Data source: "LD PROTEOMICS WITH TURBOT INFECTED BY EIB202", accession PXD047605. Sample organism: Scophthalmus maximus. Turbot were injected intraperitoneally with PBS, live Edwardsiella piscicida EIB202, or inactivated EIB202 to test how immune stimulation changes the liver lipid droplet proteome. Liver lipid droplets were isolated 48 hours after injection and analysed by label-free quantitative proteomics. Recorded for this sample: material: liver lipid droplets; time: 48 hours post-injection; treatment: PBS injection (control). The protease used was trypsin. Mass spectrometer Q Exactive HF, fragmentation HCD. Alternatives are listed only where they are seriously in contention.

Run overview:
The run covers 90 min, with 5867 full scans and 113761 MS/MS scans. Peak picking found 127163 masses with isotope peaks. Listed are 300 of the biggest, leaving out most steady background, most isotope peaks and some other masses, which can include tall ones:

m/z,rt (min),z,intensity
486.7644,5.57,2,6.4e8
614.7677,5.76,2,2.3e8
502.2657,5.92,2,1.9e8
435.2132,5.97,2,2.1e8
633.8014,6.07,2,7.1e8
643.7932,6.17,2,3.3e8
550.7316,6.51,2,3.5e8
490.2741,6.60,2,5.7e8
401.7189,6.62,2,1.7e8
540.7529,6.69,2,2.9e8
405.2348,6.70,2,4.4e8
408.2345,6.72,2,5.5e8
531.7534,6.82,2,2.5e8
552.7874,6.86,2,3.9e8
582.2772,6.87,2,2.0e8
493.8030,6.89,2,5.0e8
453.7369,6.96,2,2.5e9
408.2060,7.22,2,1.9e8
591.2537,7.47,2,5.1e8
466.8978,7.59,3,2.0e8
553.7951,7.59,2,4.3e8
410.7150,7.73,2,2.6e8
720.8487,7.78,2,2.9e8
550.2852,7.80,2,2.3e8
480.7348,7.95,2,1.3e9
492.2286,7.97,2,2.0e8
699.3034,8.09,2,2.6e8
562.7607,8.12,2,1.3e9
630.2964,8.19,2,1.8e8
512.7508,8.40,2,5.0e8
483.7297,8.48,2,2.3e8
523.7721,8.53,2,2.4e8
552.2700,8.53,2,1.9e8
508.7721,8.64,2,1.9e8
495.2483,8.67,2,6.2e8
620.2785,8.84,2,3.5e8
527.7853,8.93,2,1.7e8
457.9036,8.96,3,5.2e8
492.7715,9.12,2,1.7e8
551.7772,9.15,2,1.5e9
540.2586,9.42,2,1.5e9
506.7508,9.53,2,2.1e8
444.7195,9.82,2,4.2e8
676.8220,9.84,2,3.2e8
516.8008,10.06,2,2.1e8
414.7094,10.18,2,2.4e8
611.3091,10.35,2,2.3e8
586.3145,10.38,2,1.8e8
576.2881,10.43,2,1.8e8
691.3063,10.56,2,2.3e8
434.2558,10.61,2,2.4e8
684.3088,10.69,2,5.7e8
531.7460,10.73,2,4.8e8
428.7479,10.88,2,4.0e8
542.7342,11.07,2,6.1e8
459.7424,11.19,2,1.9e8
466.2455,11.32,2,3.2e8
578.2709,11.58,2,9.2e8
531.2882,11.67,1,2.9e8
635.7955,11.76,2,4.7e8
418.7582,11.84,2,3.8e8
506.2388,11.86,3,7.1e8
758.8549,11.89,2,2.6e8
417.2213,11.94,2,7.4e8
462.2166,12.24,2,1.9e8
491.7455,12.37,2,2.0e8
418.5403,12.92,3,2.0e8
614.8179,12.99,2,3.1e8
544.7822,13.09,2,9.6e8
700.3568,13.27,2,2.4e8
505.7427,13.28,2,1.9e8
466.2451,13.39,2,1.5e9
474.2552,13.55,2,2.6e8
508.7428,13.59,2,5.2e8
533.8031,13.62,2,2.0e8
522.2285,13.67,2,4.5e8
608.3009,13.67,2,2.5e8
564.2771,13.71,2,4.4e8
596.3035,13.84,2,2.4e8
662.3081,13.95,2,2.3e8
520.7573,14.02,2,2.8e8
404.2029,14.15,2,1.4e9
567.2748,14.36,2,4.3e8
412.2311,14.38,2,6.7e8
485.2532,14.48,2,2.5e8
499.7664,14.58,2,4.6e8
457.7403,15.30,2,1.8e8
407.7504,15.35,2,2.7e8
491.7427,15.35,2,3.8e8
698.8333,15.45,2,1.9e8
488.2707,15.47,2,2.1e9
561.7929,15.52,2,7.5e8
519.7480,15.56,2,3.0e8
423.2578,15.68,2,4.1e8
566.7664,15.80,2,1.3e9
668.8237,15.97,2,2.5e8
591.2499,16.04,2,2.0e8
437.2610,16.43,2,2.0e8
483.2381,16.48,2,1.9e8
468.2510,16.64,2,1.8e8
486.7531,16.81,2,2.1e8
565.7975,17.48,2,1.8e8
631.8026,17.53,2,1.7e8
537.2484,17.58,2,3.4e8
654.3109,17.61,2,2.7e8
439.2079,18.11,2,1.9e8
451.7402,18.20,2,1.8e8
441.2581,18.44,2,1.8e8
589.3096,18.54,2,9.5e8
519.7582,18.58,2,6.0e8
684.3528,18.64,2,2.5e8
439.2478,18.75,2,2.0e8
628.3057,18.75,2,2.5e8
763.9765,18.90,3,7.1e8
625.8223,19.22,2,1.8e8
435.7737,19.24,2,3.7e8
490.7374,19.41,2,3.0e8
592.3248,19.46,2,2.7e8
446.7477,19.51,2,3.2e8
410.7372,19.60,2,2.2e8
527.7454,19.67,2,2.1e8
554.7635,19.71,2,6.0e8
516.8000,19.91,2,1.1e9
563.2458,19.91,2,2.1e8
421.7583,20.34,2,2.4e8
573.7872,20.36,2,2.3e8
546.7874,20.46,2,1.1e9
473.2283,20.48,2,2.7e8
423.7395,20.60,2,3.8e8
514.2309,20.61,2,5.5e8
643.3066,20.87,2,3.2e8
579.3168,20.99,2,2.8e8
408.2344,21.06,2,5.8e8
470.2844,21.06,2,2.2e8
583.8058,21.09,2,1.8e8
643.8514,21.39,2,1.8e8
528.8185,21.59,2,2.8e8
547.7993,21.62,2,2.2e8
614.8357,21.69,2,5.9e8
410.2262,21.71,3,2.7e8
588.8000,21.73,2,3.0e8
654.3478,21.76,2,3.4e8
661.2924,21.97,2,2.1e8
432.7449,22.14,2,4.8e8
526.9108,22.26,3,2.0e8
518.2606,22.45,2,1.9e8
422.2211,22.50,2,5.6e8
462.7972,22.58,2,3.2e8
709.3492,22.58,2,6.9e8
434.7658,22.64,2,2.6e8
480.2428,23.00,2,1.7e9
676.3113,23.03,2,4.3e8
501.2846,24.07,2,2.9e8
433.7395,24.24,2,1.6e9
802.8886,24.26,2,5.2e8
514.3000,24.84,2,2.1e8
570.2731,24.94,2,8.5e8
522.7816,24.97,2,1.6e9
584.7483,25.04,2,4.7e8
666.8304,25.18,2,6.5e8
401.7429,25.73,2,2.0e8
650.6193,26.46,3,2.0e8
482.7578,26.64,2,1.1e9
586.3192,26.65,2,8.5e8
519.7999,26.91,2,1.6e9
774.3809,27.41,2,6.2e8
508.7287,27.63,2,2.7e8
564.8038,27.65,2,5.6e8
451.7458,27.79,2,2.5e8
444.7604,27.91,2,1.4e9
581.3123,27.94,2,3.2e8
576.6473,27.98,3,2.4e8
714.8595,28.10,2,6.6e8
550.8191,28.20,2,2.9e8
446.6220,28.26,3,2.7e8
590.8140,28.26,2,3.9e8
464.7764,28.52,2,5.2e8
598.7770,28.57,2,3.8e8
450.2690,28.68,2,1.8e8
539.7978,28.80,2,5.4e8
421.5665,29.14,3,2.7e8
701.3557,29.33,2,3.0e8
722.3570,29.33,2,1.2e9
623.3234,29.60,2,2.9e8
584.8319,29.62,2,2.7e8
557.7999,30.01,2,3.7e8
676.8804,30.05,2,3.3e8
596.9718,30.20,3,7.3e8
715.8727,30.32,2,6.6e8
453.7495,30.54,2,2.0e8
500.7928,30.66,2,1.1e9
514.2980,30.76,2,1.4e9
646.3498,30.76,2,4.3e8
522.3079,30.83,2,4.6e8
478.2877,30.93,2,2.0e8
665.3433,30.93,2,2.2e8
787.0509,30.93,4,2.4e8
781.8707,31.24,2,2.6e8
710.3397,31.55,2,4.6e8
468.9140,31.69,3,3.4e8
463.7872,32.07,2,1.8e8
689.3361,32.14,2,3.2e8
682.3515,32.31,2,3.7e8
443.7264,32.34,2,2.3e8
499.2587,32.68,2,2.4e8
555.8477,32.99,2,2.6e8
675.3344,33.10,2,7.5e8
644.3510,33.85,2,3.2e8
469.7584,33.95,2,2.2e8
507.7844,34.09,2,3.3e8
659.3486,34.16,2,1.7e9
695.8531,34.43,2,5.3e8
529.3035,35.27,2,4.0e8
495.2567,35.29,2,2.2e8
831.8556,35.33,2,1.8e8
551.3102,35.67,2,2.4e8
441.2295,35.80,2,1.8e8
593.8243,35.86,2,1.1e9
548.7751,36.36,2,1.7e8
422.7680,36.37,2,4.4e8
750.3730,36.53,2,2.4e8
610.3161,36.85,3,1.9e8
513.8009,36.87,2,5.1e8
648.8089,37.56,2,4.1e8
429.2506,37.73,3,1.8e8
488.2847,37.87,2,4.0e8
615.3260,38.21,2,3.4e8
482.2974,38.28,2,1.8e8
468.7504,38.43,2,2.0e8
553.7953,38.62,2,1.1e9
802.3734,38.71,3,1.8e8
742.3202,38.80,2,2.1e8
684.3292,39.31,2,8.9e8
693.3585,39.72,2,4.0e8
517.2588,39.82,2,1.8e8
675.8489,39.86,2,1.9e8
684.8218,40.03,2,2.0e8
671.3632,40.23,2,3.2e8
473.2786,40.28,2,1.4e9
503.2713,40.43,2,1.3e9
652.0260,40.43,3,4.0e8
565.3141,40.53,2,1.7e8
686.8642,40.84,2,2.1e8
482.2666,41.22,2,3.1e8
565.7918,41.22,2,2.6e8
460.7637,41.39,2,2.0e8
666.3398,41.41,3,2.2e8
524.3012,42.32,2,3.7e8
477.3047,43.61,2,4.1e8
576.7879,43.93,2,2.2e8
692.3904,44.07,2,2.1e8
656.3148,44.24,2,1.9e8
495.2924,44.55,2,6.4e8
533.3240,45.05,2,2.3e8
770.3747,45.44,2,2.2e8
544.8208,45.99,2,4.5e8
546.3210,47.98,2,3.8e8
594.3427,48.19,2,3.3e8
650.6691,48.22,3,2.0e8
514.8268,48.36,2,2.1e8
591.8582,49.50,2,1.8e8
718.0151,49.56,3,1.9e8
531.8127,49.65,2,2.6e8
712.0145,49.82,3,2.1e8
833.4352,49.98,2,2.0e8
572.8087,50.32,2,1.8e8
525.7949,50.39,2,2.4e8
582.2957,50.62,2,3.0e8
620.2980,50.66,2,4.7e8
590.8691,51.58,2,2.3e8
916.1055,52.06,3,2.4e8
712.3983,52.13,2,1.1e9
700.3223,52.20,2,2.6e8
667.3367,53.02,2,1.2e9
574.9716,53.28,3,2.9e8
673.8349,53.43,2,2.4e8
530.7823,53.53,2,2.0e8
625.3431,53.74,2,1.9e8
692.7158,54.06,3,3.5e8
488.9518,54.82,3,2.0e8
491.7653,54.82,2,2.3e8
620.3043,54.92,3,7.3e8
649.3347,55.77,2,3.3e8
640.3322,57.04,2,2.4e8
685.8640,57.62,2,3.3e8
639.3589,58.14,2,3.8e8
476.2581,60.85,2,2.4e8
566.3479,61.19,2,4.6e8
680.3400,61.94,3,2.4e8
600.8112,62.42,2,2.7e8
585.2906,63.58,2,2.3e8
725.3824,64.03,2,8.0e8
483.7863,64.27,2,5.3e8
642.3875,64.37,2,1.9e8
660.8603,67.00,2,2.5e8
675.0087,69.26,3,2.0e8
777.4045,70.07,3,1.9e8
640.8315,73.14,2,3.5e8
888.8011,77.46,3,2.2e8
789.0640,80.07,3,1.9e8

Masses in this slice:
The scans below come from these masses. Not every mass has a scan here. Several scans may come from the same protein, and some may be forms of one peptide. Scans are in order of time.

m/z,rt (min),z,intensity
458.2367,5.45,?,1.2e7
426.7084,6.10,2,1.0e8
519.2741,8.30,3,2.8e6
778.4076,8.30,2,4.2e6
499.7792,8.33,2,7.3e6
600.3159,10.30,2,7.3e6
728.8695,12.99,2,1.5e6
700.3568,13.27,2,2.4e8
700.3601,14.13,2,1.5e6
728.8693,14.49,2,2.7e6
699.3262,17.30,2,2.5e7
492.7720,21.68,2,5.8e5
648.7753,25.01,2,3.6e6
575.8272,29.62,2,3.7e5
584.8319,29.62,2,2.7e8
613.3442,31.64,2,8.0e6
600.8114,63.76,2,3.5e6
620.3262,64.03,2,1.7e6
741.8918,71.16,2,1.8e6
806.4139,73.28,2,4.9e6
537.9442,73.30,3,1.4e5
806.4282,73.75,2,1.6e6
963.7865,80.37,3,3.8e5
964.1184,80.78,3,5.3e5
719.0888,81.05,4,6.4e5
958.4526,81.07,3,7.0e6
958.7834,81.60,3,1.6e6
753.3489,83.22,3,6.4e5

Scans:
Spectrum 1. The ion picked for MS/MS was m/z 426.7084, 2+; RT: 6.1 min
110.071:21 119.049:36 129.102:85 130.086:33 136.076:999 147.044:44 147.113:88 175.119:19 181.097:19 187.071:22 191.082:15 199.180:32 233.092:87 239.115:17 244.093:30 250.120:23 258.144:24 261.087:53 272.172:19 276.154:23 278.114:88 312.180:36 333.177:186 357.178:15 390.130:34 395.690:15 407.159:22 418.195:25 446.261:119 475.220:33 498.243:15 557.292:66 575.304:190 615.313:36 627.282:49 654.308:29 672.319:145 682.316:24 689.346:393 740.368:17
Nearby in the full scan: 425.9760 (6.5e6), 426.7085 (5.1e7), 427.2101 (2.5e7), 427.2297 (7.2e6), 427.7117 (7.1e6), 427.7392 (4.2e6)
Sequence: YNELGEK - 0.99
From: Protein disulfide-isomerase (pdia3, A0A8D3C3A5)
Fragment ions: 129.102 (y1-H2O), 130.086 (y1-NH3), 136.076 (immonium Y), 147.113 (y1), 187.071 (internal GE), 244.093 (internal NE), 250.120 (a2), 258.144 (y2-H2O), 261.087 (b2-NH3), 276.154 (y2), 278.114 (b2), 333.177 (y3), 357.178 (internal NEL), 390.130 (b3-NH3), 407.159 (b3), 418.195 (prec-NH3(2+)), 446.261 (y4), 557.292 (y5-H2O), 575.304 (y5), 672.319 (y6-NH3), 689.346 (y6)

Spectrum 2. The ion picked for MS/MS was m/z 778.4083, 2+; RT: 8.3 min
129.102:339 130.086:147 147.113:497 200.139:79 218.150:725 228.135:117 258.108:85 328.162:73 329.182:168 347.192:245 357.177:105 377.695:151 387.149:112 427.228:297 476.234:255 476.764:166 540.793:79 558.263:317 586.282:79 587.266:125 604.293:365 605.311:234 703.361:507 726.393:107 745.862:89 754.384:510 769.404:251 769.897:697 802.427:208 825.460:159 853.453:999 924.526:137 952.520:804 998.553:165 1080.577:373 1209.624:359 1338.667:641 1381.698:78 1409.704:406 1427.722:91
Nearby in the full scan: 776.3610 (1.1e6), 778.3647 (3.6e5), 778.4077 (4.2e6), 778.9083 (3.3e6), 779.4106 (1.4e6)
Sequence: REASNPVVVQEEAK - 0.99
From: Protein disulfide-isomerase (pdia3, A0A8D3C3A5)
Fragment ions: 129.102 (y1-H2O), 130.086 (y1-NH3), 147.113 (y1), 200.139 (y2-H2O), 218.150 (y2), 228.135 (internal VQ), 258.108 (internal QE), 329.182 (y3-H2O), 347.192 (y3), 357.177 (internal VQE), 377.695 (b7(2+)), 387.149 (internal QEE), 427.228 (b8(2+)), 476.234 (y4), 476.764 (b9(2+)), 540.793 (b10(2+)), 558.263 (b5), 586.282 (y5-H2O), 587.266 (y5-NH3), 604.293 (y5), 605.311 (b11(2+)), 703.361 (y6), 726.393 (a7), 754.384 (b7), 769.404 (prec-H2O(2+)), 769.897 (prec-NH3(2+)), 802.427 (y7), 825.460 (a8), 853.453 (b8), 924.526 (a9), 952.520 (b9), 998.553 (y9), 1080.577 (b10), 1209.624 (b11), 1338.667 (b12), 1381.698 (y13-H2O), 1409.704 (b13)

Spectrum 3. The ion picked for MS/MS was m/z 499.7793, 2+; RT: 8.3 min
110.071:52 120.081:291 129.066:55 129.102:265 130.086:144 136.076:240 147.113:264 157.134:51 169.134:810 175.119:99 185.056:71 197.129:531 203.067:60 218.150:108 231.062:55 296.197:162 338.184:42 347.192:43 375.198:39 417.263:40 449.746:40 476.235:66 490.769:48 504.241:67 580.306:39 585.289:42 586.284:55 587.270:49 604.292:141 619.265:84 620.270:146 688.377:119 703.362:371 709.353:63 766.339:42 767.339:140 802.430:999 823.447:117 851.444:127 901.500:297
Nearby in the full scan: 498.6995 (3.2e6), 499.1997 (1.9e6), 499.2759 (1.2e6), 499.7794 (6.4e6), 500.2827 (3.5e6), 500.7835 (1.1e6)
Compared with scan 2, the neutral mass is about 557.26 Da lighter. Recurring here: scan 2's y1, y2, y3, y4, y5, y6 and y7. Moved by the same mass: that scan's b7 to 197.129 (b2 here), b8 to 296.197 (b3 here).
Sequence: PVVVQEEAK - 0.99
From: Protein disulfide-isomerase (pdia3, A0A8D3C3A5)
Fragment ions: 129.102 (y1-H2O), 130.086 (y1-NH3), 147.113 (y1), 169.134 (a2), 197.129 (b2), 218.150 (y2), 296.197 (b3), 347.192 (y3), 476.235 (y4), 490.769 (prec-H2O(2+)), 586.284 (y5-H2O), 587.270 (y5-NH3), 604.292 (y5), 703.362 (y6), 802.430 (y7), 901.500 (y8)

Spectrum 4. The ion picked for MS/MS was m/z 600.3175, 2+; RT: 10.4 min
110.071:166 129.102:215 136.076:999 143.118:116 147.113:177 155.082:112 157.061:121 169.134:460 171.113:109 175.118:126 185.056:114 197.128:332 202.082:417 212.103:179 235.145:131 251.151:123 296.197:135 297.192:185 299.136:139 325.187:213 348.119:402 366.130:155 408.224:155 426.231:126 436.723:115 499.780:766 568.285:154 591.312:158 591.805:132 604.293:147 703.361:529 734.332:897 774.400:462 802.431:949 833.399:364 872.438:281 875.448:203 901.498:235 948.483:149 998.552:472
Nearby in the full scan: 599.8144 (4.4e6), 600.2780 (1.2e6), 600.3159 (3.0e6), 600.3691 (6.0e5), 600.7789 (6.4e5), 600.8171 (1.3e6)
Against scan 3, this peptide measures about 201.08 Da heavier. Shared peaks include that scan's y1, y5, y6, y7 and y8.
Sequence: SNPVVVQEEAK - 0.99
From: Protein disulfide-isomerase (pdia3, A0A8D3C3A5)
Fragment ions: 129.102 (y1-H2O), 147.113 (y1), 185.056 (b2-NH3), 202.082 (b2), 296.197 (internal PVV), 299.136 (b3), 499.780 (y9(2+)), 591.312 (prec-H2O(2+)), 591.805 (prec-NH3(2+)), 604.293 (y5), 703.361 (y6), 802.431 (y7), 901.498 (y8), 998.552 (y9)

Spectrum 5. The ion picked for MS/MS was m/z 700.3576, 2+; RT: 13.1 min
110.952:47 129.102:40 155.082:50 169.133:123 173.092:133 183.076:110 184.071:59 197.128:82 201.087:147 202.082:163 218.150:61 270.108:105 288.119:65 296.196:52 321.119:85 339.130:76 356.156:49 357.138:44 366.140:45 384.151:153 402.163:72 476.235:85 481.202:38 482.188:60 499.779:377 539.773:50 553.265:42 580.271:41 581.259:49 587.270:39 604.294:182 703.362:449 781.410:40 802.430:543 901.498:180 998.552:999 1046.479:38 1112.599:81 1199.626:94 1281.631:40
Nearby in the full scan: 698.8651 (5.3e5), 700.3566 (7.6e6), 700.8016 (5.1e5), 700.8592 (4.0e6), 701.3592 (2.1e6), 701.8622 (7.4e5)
Relative to scan 2, the neutral mass is about 156.10 Da lighter. Shared peaks include scan 2's y2, y4, y5, y6, y7 and y9. Shifted by that mass: scan 2's b5 to 402.163 (b4 here).
Sequence: EASNPVVVQEEAK - 0.99
From: Protein disulfide-isomerase (pdia3, A0A8D3C3A5)
Fragment ions: 129.102 (y1-H2O), 169.133 (internal PV-CO), 173.092 (a2), 183.076 (b2-H2O), 184.071 (internal SN-H2O), 197.128 (internal PV), 201.087 (b2), 202.082 (internal SN), 218.150 (y2), 270.108 (b3-H2O), 288.119 (b3), 296.196 (internal PVV), 384.151 (b4-H2O), 402.163 (b4), 476.235 (y4), 481.202 (b5-H2O), 482.188 (b5-NH3), 499.779 (y9(2+)), 580.271 (b6-H2O), 581.259 (b6-NH3), 587.270 (y5-NH3), 604.294 (y5), 703.362 (y6), 802.430 (y7), 901.498 (y8), 998.552 (y9), 1112.599 (y10), 1199.626 (y11)

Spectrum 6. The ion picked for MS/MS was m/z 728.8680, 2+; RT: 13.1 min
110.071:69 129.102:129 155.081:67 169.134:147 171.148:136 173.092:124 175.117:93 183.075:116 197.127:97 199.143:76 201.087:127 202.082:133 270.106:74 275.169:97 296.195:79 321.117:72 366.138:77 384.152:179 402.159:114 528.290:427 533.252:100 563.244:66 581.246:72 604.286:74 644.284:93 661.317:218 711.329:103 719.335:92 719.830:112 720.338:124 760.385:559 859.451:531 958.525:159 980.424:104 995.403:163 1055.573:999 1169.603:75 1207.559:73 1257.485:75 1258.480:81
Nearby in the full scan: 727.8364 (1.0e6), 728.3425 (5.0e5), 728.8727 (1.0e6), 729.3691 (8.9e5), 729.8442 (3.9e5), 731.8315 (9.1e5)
Sequence: EASNPVVVQEE(cam)AK - 0.30; else EASNPVVVQE(cam)EAK - 0.30; else none of these - 0.40
The peaks do not settle the modification site.
From: Protein disulfide-isomerase (pdia3, A0A8D3C3A5), if the peptide is right
Fragment ions (first sequence): 129.102 (y1-H2O), 169.134 (internal PV-CO), 171.148 (internal VV-CO), 173.092 (a2), 183.075 (b2-H2O), 197.127 (internal PV), 199.143 (internal VV), 201.087 (b2), 202.082 (internal SN), 270.106 (b3-H2O), 296.195 (internal PVV), 384.152 (b4-H2O), 402.159 (b4), 528.290 (y9(2+)), 533.252 (y4), 581.246 (b6-NH3), 644.284 (y5-NH3), 661.317 (y5), 760.385 (y6), 859.451 (y7), 958.525 (y8), 1055.573 (y9), 1169.603 (y10)

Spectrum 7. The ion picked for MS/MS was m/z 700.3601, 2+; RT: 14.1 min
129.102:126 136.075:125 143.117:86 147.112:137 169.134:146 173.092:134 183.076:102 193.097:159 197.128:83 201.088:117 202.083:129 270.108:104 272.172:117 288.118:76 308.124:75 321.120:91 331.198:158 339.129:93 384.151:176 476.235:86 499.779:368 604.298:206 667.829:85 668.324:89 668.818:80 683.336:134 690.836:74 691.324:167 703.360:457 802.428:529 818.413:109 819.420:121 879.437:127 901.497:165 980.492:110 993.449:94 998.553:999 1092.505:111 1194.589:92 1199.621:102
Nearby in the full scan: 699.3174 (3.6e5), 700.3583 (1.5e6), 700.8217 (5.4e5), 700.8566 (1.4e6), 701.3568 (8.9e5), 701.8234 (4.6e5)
The same precursor as scan 5. Recurring here: that scan's y4, y5, y6, y7, y8, y9, y9(2+) and y11.
Sequence: EASNPVVVQEEAK - 0.99
From: Protein disulfide-isomerase (pdia3, A0A8D3C3A5)
Fragment ions: 129.102 (y1-H2O), 147.112 (y1), 169.134 (internal PV-CO), 173.092 (a2), 183.076 (b2-H2O), 197.128 (internal PV), 201.088 (b2), 202.083 (internal SN), 270.108 (b3-H2O), 288.118 (b3), 384.151 (b4-H2O), 476.235 (y4), 499.779 (y9(2+)), 604.298 (y5), 703.360 (y6), 802.428 (y7), 901.497 (y8), 998.553 (y9), 1199.621 (y11)

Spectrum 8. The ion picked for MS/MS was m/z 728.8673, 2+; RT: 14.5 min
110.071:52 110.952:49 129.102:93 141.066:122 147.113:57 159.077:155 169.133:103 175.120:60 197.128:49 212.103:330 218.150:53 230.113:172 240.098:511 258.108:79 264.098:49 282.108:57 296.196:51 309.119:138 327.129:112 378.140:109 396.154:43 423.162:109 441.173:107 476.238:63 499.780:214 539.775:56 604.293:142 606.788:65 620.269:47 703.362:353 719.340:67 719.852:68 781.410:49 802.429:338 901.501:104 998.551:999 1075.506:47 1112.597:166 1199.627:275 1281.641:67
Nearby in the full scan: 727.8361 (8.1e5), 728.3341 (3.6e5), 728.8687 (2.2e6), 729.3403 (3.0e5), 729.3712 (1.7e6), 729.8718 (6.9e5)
Sequence: (cam)-EASNPVVVQEEAK - 0.35; else E(cam)ASNPVVVQEEAK - 0.25; else none of these - 0.40
The peaks do not settle the modification site.
From: Protein disulfide-isomerase (pdia3, A0A8D3C3A5), if the peptide is right
Fragment ions (first sequence): 129.102 (y1-H2O), 147.113 (y1), 159.077 (a1), 169.133 (internal PV-CO), 197.128 (internal PV), 212.103 (internal NP), 218.150 (y2), 230.113 (a2), 240.098 (b2-H2O), 258.108 (b2), 296.196 (internal PVV), 327.129 (b3-H2O), 441.173 (b4-H2O), 476.238 (y4), 499.780 (y9(2+)), 604.293 (y5), 703.362 (y6), 802.429 (y7), 901.501 (y8), 998.551 (y9), 1112.597 (y10), 1199.627 (y11)

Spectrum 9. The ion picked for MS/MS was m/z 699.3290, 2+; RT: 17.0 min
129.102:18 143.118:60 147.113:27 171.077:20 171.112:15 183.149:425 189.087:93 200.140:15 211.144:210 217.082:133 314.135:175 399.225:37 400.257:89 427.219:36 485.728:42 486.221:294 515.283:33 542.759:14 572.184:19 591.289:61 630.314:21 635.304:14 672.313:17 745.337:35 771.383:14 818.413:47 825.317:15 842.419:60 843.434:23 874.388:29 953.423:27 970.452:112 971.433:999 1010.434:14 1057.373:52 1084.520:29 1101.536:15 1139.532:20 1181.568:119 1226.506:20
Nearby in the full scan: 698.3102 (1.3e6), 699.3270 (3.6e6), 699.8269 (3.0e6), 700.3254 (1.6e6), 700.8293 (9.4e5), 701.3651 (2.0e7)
Sequence: SEPIPEDN(deam)DGPVK - 0.99
From: Protein disulfide-isomerase (pdia3, A0A8D3C3A5)
Fragment ions: 129.102 (y1-H2O), 147.113 (y1), 183.149 (internal PI-CO), 189.087 (a2), 211.144 (internal PI), 217.082 (b2), 314.135 (b3), 399.225 (a4), 400.257 (y4), 427.219 (b4), 486.221 (y9(2+)), 515.283 (y5), 542.759 (y10(2+)), 572.184 (internal PEDN(deam)D), 591.289 (y11(2+)), 630.314 (y6), 635.304 (b6-H2O), 745.337 (y7), 874.388 (y8), 953.423 (y9-H2O), 971.433 (y9), 1084.520 (y10), 1181.568 (y11)

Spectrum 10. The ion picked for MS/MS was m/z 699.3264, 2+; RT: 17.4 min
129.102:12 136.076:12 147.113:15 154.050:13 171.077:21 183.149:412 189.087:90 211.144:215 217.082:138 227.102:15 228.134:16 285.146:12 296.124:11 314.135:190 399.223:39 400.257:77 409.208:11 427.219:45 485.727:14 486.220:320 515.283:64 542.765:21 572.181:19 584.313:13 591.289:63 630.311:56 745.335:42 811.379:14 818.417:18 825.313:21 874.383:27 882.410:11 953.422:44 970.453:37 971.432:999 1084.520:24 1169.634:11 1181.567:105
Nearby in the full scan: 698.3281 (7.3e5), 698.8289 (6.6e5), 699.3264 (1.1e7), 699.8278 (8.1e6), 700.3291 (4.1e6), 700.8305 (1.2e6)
Same precursor as scan 9 and at about the same time. Recurring here: scan 9's y7, y8, y9, y9(2+), y10, y10(2+), y11 and y11(2+).
Sequence: SEPIPEDN(deam)DGPVK - 0.99
From: Protein disulfide-isomerase (pdia3, A0A8D3C3A5)
Fragment ions: 129.102 (y1-H2O), 147.113 (y1), 183.149 (internal PI-CO), 189.087 (a2), 211.144 (internal PI), 217.082 (b2), 227.102 (internal EP), 296.124 (b3-H2O), 314.135 (b3), 399.223 (a4), 400.257 (y4), 409.208 (b4-H2O), 427.219 (b4), 486.220 (y9(2+)), 515.283 (y5), 542.765 (y10(2+)), 572.181 (internal PEDN(deam)D), 591.289 (y11(2+)), 630.311 (y6), 745.335 (y7), 874.383 (y8), 953.422 (y9-H2O), 971.432 (y9), 1084.520 (y10), 1181.567 (y11)

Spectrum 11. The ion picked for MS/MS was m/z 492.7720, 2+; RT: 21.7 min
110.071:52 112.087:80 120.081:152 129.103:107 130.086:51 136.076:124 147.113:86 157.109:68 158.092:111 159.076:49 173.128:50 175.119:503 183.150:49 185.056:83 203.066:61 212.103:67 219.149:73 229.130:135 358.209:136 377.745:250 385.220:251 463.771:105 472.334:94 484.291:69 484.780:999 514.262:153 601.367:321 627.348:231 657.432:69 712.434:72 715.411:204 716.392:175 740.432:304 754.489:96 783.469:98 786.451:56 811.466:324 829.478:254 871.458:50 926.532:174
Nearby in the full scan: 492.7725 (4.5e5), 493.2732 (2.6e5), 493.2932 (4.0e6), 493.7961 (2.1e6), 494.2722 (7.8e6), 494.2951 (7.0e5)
Sequence: DDPNIVIAK - 0.70; else none of these - 0.30
From: Protein disulfide-isomerase (pdia3, A0A8D3C3A5), if the peptide is right
Fragment ions: 129.103 (y1-H2O), 130.086 (y1-NH3), 147.113 (y1), 203.066 (a2), 377.745 (y7(2+)), 657.432 (y6), 754.489 (y7)

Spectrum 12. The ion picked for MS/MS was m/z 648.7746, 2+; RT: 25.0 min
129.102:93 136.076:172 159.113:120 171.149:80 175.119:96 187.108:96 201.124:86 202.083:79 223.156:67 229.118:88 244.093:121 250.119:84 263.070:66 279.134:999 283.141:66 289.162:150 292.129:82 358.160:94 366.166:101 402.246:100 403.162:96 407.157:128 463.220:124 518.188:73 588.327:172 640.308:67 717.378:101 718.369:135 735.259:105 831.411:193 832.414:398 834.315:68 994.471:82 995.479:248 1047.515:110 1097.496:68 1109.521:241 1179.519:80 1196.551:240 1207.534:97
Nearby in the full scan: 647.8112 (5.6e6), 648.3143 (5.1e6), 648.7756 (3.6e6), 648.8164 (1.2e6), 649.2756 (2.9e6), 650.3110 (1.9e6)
Sequence: M(ox)DATANDVPSPY - 0.85; else none of these - 0.15
From: Protein disulfide-isomerase (pdia3, A0A8D3C3A5)
Fragment ions: 136.076 (immonium Y), 263.070 (b2), 279.134 (y2), 366.166 (y3), 463.220 (y4), 735.259 (b7)

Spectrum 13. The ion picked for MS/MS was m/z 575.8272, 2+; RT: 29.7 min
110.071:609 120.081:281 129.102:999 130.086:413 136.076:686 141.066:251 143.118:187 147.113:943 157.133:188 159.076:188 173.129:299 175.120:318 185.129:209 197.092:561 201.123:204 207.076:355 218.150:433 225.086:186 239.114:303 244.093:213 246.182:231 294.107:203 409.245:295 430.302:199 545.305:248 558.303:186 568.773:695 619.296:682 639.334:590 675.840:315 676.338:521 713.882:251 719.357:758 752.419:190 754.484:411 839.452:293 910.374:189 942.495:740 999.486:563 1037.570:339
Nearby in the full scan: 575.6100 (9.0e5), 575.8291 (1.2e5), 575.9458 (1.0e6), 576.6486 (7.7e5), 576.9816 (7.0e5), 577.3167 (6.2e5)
Sequence: LAD(-h2o)DPNIVIAK - 0.45; else LADD(-h2o)PNIVIAK - 0.45
The peaks do not settle the modification site.
From: Protein disulfide-isomerase (pdia3, A0A8D3C3A5)
Fragment ions (first sequence): 129.102 (y1-H2O), 130.086 (y1-NH3), 147.113 (y1), 157.133 (a2), 185.129 (b2), 201.123 (y2-NH3), 218.150 (y2), 430.302 (y4), 754.484 (y7), 1037.570 (y10)

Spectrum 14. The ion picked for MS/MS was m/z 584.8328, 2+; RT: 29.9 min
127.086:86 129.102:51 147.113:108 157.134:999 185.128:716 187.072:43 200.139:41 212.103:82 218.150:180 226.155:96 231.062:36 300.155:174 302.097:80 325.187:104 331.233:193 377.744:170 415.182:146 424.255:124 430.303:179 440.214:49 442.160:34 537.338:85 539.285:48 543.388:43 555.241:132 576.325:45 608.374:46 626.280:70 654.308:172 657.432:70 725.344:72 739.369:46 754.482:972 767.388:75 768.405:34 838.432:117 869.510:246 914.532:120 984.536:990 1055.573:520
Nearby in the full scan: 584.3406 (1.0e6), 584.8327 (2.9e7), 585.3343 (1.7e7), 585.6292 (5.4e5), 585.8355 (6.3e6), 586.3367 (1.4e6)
Sequence: LADDPNIVIAK - 0.99
From: Protein disulfide-isomerase (pdia3, A0A8D3C3A5)
Fragment ions: 129.102 (y1-H2O), 147.113 (y1), 157.134 (a2), 185.128 (b2), 187.072 (internal AD), 200.139 (y2-H2O), 212.103 (internal PN), 218.150 (y2), 231.062 (internal DD), 300.155 (b3), 302.097 (internal ADD), 325.187 (internal PNI), 331.233 (y3), 377.744 (y7(2+)), 415.182 (b4), 424.255 (internal PNIV), 430.303 (y4), 440.214 (internal DPNI), 442.160 (internal DDPN), 537.338 (internal PNIVI), 543.388 (y5), 576.325 (prec-NH3(2+)), 608.374 (internal PNIVIA), 626.280 (b6), 657.432 (y6), 739.369 (b7), 754.482 (y7), 838.432 (b8), 869.510 (y8), 984.536 (y9), 1055.573 (y10)

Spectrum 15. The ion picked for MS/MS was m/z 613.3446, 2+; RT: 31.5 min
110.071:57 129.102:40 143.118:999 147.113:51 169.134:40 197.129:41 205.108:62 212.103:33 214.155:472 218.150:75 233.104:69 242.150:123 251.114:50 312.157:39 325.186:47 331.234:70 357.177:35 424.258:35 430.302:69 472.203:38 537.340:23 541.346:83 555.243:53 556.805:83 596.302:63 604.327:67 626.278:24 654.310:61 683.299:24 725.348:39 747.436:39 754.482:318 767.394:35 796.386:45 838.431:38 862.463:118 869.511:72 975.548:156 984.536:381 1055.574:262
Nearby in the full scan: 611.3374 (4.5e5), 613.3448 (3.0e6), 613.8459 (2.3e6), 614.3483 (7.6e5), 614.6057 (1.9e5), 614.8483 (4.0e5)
Compared with scan 14, the neutral mass is about 57.02 Da heavier. Recurring here: that scan's y1, y2, y3, y4, y7, y8, y9 and y10. Shifted by that mass: that scan's b2 to 242.150, b3 to 357.177, b4 to 472.203, b6 to 683.299, b7 to 796.386.
Sequence: (cam)-LADDPNIVIAK - 0.65; else none of these - 0.35
From: Protein disulfide-isomerase (pdia3, A0A8D3C3A5), if the peptide is right
Fragment ions: 129.102 (y1-H2O), 143.118 (a1), 147.113 (y1), 212.103 (internal PN), 214.155 (a2), 218.150 (y2), 242.150 (b2), 325.186 (internal PNI), 331.234 (y3), 357.177 (b3), 424.258 (internal PNIV), 430.302 (y4), 472.203 (b4), 537.340 (internal PNIVI), 683.299 (b6), 754.482 (y7), 796.386 (b7), 869.511 (y8), 984.536 (y9), 1055.574 (y10)

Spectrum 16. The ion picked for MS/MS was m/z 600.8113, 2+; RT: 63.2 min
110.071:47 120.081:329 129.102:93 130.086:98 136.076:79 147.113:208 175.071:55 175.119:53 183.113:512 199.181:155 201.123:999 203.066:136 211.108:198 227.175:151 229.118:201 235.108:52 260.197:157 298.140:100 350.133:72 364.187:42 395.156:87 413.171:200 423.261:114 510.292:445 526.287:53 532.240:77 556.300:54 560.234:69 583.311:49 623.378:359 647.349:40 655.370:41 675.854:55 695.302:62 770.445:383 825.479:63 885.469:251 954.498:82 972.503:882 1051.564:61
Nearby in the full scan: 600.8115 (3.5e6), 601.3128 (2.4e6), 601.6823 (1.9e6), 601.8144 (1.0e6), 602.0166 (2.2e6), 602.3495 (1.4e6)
Sequence: EVSDFLSYLK - 0.99
From: Protein disulfide-isomerase (pdia3, A0A8D3C3A5)
Fragment ions: 120.081 (immonium F), 129.102 (y1-H2O), 130.086 (y1-NH3), 136.076 (immonium Y), 147.113 (y1), 175.071 (internal SD-CO), 201.123 (a2), 203.066 (internal SD), 211.108 (b2-H2O), 229.118 (b2), 260.197 (y2), 298.140 (b3-H2O), 350.133 (internal SDF), 364.187 (internal LSY), 413.171 (b4-H2O), 423.261 (y3), 510.292 (y4), 560.234 (b5-H2O), 623.378 (y5), 770.445 (y6), 885.469 (y7), 954.498 (y8-H2O), 972.503 (y8)

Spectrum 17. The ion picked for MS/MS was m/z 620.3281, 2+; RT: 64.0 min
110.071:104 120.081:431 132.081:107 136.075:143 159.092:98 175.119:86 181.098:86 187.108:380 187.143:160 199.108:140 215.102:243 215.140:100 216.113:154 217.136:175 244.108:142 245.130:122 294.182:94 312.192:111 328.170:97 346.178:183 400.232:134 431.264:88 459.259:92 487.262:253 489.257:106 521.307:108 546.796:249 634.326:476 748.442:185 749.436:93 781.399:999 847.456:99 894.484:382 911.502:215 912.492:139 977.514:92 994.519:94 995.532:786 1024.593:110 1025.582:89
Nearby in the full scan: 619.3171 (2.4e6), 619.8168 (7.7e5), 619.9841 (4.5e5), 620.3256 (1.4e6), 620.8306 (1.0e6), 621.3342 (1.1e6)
Sequence: FPTIFFSPAGR - 0.99
From: Protein disulfide-isomerase (pdia3, A0A8D3C3A5)
Fragment ions: 120.081 (immonium F), 175.119 (y1), 181.098 (internal PT-H2O), 187.143 (internal TI-CO), 199.108 (internal PT), 215.140 (internal TI), 217.136 (a2), 245.130 (b2), 294.182 (internal PTI-H2O), 312.192 (internal PTI), 328.170 (b3-H2O), 346.178 (b3), 400.232 (y4), 431.264 (a4), 459.259 (b4), 487.262 (y5), 489.257 (y9-H2O(2+)), 546.796 (y10(2+)), 634.326 (y6), 781.399 (y7), 894.484 (y8), 977.514 (y9-H2O), 995.532 (y9)

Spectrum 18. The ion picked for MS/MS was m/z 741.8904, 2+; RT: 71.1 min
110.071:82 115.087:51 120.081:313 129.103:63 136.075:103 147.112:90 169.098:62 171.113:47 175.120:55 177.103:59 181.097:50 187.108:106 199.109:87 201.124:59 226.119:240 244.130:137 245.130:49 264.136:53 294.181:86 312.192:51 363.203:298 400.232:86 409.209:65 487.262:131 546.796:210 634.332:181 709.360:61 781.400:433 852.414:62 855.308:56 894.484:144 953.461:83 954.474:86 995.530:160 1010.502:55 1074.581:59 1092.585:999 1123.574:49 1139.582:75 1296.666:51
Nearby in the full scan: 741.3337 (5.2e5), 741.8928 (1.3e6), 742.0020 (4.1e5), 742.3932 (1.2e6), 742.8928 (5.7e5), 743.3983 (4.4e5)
Relative to scan 17, the neutral mass is about 243.12 Da heavier. Shared peaks include scan 17's y1, y4, y5, y6, y7, y8, y9 and y10(2+).
Sequence: VSGFPTIFFSPAGR - 0.99
From: Protein disulfide-isomerase (pdia3, A0A8D3C3A5)
Fragment ions: 120.081 (immonium F), 169.098 (b2-H2O), 171.113 (internal PT-CO), 175.120 (y1), 181.097 (internal PT-H2O), 187.108 (b2), 199.109 (internal PT), 226.119 (b3-H2O), 244.130 (b3), 245.130 (internal FP), 294.181 (internal PTI-H2O), 312.192 (internal PTI), 400.232 (y4), 487.262 (y5), 546.796 (y10(2+)), 634.332 (y6), 781.400 (y7), 894.484 (y8), 995.530 (y9), 1074.581 (y10-H2O), 1092.585 (y10), 1296.666 (y12)

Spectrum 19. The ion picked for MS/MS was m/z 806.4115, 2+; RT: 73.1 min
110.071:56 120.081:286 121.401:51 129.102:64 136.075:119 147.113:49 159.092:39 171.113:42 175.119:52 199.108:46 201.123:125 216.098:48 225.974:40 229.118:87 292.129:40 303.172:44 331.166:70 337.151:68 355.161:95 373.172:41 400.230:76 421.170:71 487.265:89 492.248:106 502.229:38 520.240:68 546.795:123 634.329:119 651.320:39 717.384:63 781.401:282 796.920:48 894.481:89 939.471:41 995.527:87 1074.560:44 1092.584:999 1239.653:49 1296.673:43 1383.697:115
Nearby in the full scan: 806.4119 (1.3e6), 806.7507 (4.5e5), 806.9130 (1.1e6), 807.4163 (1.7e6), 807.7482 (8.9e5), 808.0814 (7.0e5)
Compared with scan 18, the neutral mass is about 129.04 Da heavier. The peaks in common include that scan's y5, y6, y7, y8, y9, y10, y10(2+) and y12. Moved by the same mass: that scan's b3 to 373.172 (b4 here).
Sequence: EVSGFPTIFFSPAGR - 0.99
From: Protein disulfide-isomerase (pdia3, A0A8D3C3A5)
Fragment ions: 120.081 (immonium F), 171.113 (internal PT-CO), 175.119 (y1), 199.108 (internal PT), 201.123 (a2), 229.118 (b2), 292.129 (internal SGF), 355.161 (b4-H2O), 373.172 (b4), 400.230 (y4), 487.265 (y5), 492.248 (a5), 502.229 (b5-H2O), 520.240 (b5), 546.795 (y10(2+)), 634.329 (y6), 781.401 (y7), 894.481 (y8), 995.527 (y9), 1092.584 (y10), 1239.653 (y11), 1296.673 (y12), 1383.697 (y13)

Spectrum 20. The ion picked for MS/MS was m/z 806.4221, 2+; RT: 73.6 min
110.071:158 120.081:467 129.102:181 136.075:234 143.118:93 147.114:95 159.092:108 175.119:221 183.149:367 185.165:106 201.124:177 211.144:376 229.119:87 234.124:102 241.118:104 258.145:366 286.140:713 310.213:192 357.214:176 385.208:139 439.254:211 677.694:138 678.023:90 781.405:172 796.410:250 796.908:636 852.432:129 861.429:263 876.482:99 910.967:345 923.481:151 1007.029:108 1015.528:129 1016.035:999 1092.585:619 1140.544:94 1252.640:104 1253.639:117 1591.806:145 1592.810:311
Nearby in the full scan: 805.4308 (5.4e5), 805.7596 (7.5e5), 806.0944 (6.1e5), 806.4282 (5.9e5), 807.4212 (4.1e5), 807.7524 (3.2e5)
Sequence: EVSGFPTIFFSPAGR - 0.35; else none of these - 0.65
From: Protein disulfide-isomerase (pdia3, A0A8D3C3A5), if the peptide is right
Fragment ions: 120.081 (immonium F), 175.119 (y1), 201.124 (a2), 229.119 (b2), 781.405 (y7), 876.482 (y8-H2O), 1092.585 (y10)

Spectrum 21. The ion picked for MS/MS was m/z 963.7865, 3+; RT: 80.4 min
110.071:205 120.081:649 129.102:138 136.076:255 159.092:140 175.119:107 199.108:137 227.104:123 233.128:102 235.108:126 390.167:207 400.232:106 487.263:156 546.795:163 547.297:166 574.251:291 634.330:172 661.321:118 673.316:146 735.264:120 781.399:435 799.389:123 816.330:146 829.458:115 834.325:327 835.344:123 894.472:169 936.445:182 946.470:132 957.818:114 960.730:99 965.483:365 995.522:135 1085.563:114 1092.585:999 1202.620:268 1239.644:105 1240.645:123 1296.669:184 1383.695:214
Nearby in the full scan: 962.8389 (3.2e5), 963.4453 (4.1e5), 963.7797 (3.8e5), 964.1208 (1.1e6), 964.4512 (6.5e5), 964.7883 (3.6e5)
Against scan 19, the neutral mass is about 1277.53 Da heavier. The peaks in common include scan 19's y7, y8, y9, y10, y10(2+), y11, y12 and y13.
Sequence: M(ox)DATANDVPSPYEVSGFPTIFFSPAGR - 0.99
From: Protein disulfide-isomerase (pdia3, A0A8D3C3A5)
Fragment ions: 120.081 (immonium F), 136.076 (immonium Y), 175.119 (y1), 199.108 (internal PT), 235.108 (internal FS), 390.167 (internal PYE), 400.232 (y4), 487.263 (y5), 546.795 (y10(2+)), 547.297 (y10(2+) 13C), 574.251 (internal PSPYE), 634.330 (y6), 673.316 (internal PSPYEV), 735.264 (b7), 781.399 (y7), 816.330 (b8-H2O), 834.325 (b8), 894.472 (y8), 995.522 (y9), 1092.585 (y10), 1239.644 (y11), 1240.645 (y11 13C), 1296.669 (y12), 1383.695 (y13)

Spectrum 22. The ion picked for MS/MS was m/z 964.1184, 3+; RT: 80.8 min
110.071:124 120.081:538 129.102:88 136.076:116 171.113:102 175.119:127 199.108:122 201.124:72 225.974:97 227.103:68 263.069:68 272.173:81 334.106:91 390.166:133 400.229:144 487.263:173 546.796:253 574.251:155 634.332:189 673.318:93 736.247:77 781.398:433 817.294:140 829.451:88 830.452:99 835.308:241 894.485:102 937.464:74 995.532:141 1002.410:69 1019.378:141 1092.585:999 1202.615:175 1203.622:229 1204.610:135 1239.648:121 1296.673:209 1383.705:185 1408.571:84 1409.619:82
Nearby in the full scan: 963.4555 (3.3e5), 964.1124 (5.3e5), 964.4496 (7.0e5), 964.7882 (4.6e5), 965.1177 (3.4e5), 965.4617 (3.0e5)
Against scan 21, this peptide measures about 1.00 Da heavier. The peaks in common include scan 21's y7, y8, y9, y10, y10(2+), y11, y12 and y13. Shifted by that mass: scan 21's b7 to 736.247, b8 to 835.308.
Sequence: M(ox)DATAN(deam)DVPSPYEVSGFPTIFFSPAGR - 0.90
From: Protein disulfide-isomerase (pdia3, A0A8D3C3A5)
Fragment ions: 120.081 (immonium F), 136.076 (immonium Y), 171.113 (internal PT-CO), 175.119 (y1), 199.108 (internal PT), 263.069 (b2), 334.106 (b3), 390.166 (internal PYE), 400.229 (y4), 487.263 (y5), 546.796 (y10(2+)), 574.251 (internal PSPYE), 634.332 (y6), 673.318 (internal PSPYEV), 736.247 (b7), 781.398 (y7), 817.294 (b8-H2O), 835.308 (b8), 894.485 (y8), 995.532 (y9), 1092.585 (y10), 1239.648 (y11), 1296.673 (y12), 1383.705 (y13), 1408.571 (b13)

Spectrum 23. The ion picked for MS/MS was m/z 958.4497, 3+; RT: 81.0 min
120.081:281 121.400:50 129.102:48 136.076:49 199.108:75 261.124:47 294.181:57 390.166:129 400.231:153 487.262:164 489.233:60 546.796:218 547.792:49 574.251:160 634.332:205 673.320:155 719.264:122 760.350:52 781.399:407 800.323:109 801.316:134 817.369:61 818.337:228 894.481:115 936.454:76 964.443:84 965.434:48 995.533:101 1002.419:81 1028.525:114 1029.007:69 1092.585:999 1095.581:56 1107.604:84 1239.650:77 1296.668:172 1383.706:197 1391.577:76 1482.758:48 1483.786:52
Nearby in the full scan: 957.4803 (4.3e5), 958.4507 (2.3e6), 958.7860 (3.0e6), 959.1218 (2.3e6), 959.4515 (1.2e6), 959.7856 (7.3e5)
Against scan 21, this peptide measures about 16.01 Da lighter. Recurring here: scan 21's y7, y8, y9, y10, y10(2+), y11, y12 and y13. Moved by the same mass: scan 21's b7 to 719.264.
Sequence: MDATANDVPSPYEVSGFPTIFFSPAGR - 0.99
From: Protein disulfide-isomerase (pdia3, A0A8D3C3A5)
Fragment ions: 120.081 (immonium F), 136.076 (immonium Y), 199.108 (internal PT), 261.124 (internal PY), 390.166 (internal PYE), 400.231 (y4), 487.262 (y5), 489.233 (internal PYEV), 546.796 (y10(2+)), 574.251 (internal PSPYE), 634.332 (y6), 673.320 (internal PSPYEV), 719.264 (b7), 781.399 (y7), 800.323 (b8-H2O), 801.316 (b8-NH3), 818.337 (b8), 894.481 (y8), 995.533 (y9), 1002.419 (b10), 1028.525 (y19(2+)), 1092.585 (y10), 1239.650 (y11), 1296.668 (y12), 1383.706 (y13), 1391.577 (b13), 1482.758 (y14)

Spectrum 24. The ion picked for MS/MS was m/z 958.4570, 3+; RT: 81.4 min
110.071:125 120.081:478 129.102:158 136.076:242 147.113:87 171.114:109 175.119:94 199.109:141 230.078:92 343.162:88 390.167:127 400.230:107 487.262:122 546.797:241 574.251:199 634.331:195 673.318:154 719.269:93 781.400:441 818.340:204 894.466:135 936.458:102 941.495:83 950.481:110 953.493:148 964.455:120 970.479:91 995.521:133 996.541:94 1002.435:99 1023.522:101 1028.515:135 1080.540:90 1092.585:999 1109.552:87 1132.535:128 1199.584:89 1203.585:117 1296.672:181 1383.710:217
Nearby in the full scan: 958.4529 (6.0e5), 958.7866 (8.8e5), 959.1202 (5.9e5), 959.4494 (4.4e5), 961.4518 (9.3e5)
Same precursor as scan 23 and at about the same time. Recurring here: scan 23's y6, y7, y9, y10, y10(2+), y12, y13 and y19(2+).
Sequence: MDATANDVPSPYEVSGFPTIFFSPAGR - 0.99
From: Protein disulfide-isomerase (pdia3, A0A8D3C3A5)
Fragment ions: 120.081 (immonium F), 136.076 (immonium Y), 171.114 (internal PT-CO), 175.119 (y1), 199.109 (internal PT), 230.078 (internal ND), 390.167 (internal PYE), 400.230 (y4), 487.262 (y5), 546.797 (y10(2+)), 574.251 (internal PSPYE), 634.331 (y6), 673.318 (internal PSPYEV), 719.269 (b7), 781.400 (y7), 818.340 (b8), 936.458 (y17(2+)), 995.521 (y9), 1028.515 (y19(2+)), 1092.585 (y10), 1296.672 (y12), 1383.710 (y13)

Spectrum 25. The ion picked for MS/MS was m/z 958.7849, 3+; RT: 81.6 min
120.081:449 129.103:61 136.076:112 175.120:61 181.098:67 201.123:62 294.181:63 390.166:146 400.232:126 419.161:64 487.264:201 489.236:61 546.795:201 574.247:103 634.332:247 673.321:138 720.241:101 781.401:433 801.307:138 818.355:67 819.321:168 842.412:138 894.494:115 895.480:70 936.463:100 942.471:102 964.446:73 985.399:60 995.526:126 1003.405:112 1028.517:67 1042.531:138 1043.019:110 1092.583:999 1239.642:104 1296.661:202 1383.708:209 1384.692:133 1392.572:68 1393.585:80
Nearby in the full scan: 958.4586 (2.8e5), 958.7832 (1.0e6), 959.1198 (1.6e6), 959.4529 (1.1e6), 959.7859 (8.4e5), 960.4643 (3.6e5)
Against scan 24, the neutral mass is about 0.98 Da heavier. Recurring here: scan 24's y7, y9, y10, y10(2+), y12, y13, y17(2+) and y19(2+). Shifted by that mass: scan 24's b7 to 720.241, b8 to 819.321.
Sequence: MDATAN(deam)DVPSPYEVSGFPTIFFSPAGR - 0.95
From: Protein disulfide-isomerase (pdia3, A0A8D3C3A5)
Fragment ions: 120.081 (immonium F), 136.076 (immonium Y), 175.120 (y1), 390.166 (internal PYE), 400.232 (y4), 419.161 (b4), 487.264 (y5), 489.236 (internal PYEV), 546.795 (y10(2+)), 634.332 (y6), 673.321 (internal PSPYEV), 720.241 (b7), 781.401 (y7), 801.307 (b8-H2O), 819.321 (b8), 894.494 (y8), 936.463 (y17(2+)), 985.399 (b10-H2O), 995.526 (y9), 1003.405 (b10), 1028.517 (y19(2+)), 1092.583 (y10), 1239.642 (y11), 1296.661 (y12), 1383.708 (y13), 1392.572 (b13), 1393.585 (b13 13C)

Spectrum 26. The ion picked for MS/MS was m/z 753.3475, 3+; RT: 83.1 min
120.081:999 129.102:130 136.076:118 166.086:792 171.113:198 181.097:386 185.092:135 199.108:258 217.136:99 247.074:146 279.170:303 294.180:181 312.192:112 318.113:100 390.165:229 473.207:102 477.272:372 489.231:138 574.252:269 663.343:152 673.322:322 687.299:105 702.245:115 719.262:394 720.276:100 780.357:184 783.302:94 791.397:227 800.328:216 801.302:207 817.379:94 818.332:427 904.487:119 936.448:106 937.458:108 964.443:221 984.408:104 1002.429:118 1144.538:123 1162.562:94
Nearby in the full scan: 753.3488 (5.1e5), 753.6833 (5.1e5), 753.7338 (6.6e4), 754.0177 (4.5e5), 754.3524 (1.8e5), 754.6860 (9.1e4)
Against scan 23, the neutral mass is about 615.31 Da lighter. Recurring here: that scan's b7, b8 and b10. Moved by the same mass: that scan's y8 to 279.170 (y2 here), y10 to 477.272 (y4 here).
Sequence: MDATANDVPSPYEVSGFPTIF - 0.90
From: Protein disulfide-isomerase (pdia3, A0A8D3C3A5)
Fragment ions: 120.081 (immonium F), 136.076 (immonium Y), 166.086 (y1), 171.113 (internal PT-CO), 181.097 (internal PT-H2O), 185.092 (internal PS), 199.108 (internal PT), 247.074 (b2), 279.170 (y2), 294.180 (internal PTI-H2O), 312.192 (internal PTI), 318.113 (b3), 390.165 (internal PYE), 477.272 (y4), 489.231 (internal PYEV), 574.252 (internal PSPYE), 663.343 (y6-H2O), 673.322 (internal PSPYEV), 702.245 (b7-NH3), 719.262 (b7), 800.328 (b8-H2O), 801.302 (b8-NH3), 818.332 (b8), 984.408 (b10-H2O), 1002.429 (b10)

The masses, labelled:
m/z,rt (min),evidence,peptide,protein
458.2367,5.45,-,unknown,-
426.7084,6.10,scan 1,YNELGEK,pdia3
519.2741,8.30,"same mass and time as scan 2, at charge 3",REASNPVVVQEEAK,pdia3
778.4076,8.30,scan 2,REASNPVVVQEEAK,pdia3
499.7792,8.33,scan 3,PVVVQEEAK,pdia3
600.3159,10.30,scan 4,SNPVVVQEEAK,pdia3
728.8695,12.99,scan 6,EASNPVVVQEE(cam)AK (only a guess),"pdia3, if the peptide is right"
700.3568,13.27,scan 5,EASNPVVVQEEAK,pdia3
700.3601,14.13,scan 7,EASNPVVVQEEAK,pdia3
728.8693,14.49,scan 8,(cam)-EASNPVVVQEEAK (only a guess),"pdia3, if the peptide is right"
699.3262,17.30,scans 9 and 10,SEPIPEDN(deam)DGPVK,pdia3
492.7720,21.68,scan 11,DDPNIVIAK (uncertain),"pdia3, if the peptide is right"
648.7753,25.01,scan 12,M(ox)DATANDVPSPY,pdia3
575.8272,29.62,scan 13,LAD(-h2o)DPNIVIAK (site uncertain),pdia3
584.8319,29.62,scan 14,LADDPNIVIAK,pdia3
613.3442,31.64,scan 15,(cam)-LADDPNIVIAK (uncertain),"pdia3, if the peptide is right"
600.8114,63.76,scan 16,EVSDFLSYLK,pdia3
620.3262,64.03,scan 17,FPTIFFSPAGR,pdia3
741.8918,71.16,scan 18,VSGFPTIFFSPAGR,pdia3
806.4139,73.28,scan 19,EVSGFPTIFFSPAGR,pdia3
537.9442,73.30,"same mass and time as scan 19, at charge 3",EVSGFPTIFFSPAGR,pdia3
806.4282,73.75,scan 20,EVSGFPTIFFSPAGR (only a guess),"pdia3, if the peptide is right"
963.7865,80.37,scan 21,M(ox)DATANDVPSPYEVSGFPTIFFSPAGR,pdia3
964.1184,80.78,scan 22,M(ox)DATAN(deam)DVPSPYEVSGFPTIFFSPAGR,pdia3
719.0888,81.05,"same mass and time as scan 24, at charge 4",MDATANDVPSPYEVSGFPTIFFSPAGR,pdia3
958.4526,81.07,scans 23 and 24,MDATANDVPSPYEVSGFPTIFFSPAGR,pdia3
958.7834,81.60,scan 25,MDATAN(deam)DVPSPYEVSGFPTIFFSPAGR,pdia3
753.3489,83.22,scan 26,MDATANDVPSPYEVSGFPTIF,pdia3

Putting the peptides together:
- Scans 1, 2, 3, 4, 5, 7, 9, 10, 12, 13, 14, 16, 17, 18, 19, 21, 22, 23, 24, 25 and 26: 14 peptides of Protein disulfide-isomerase (pdia3, A0A8D3C3A5). These scans cover residues 359-371, 408-452 and 464-487 of its 495 residues. Scans 6, 8, 11, 15 and 20 may belong here too.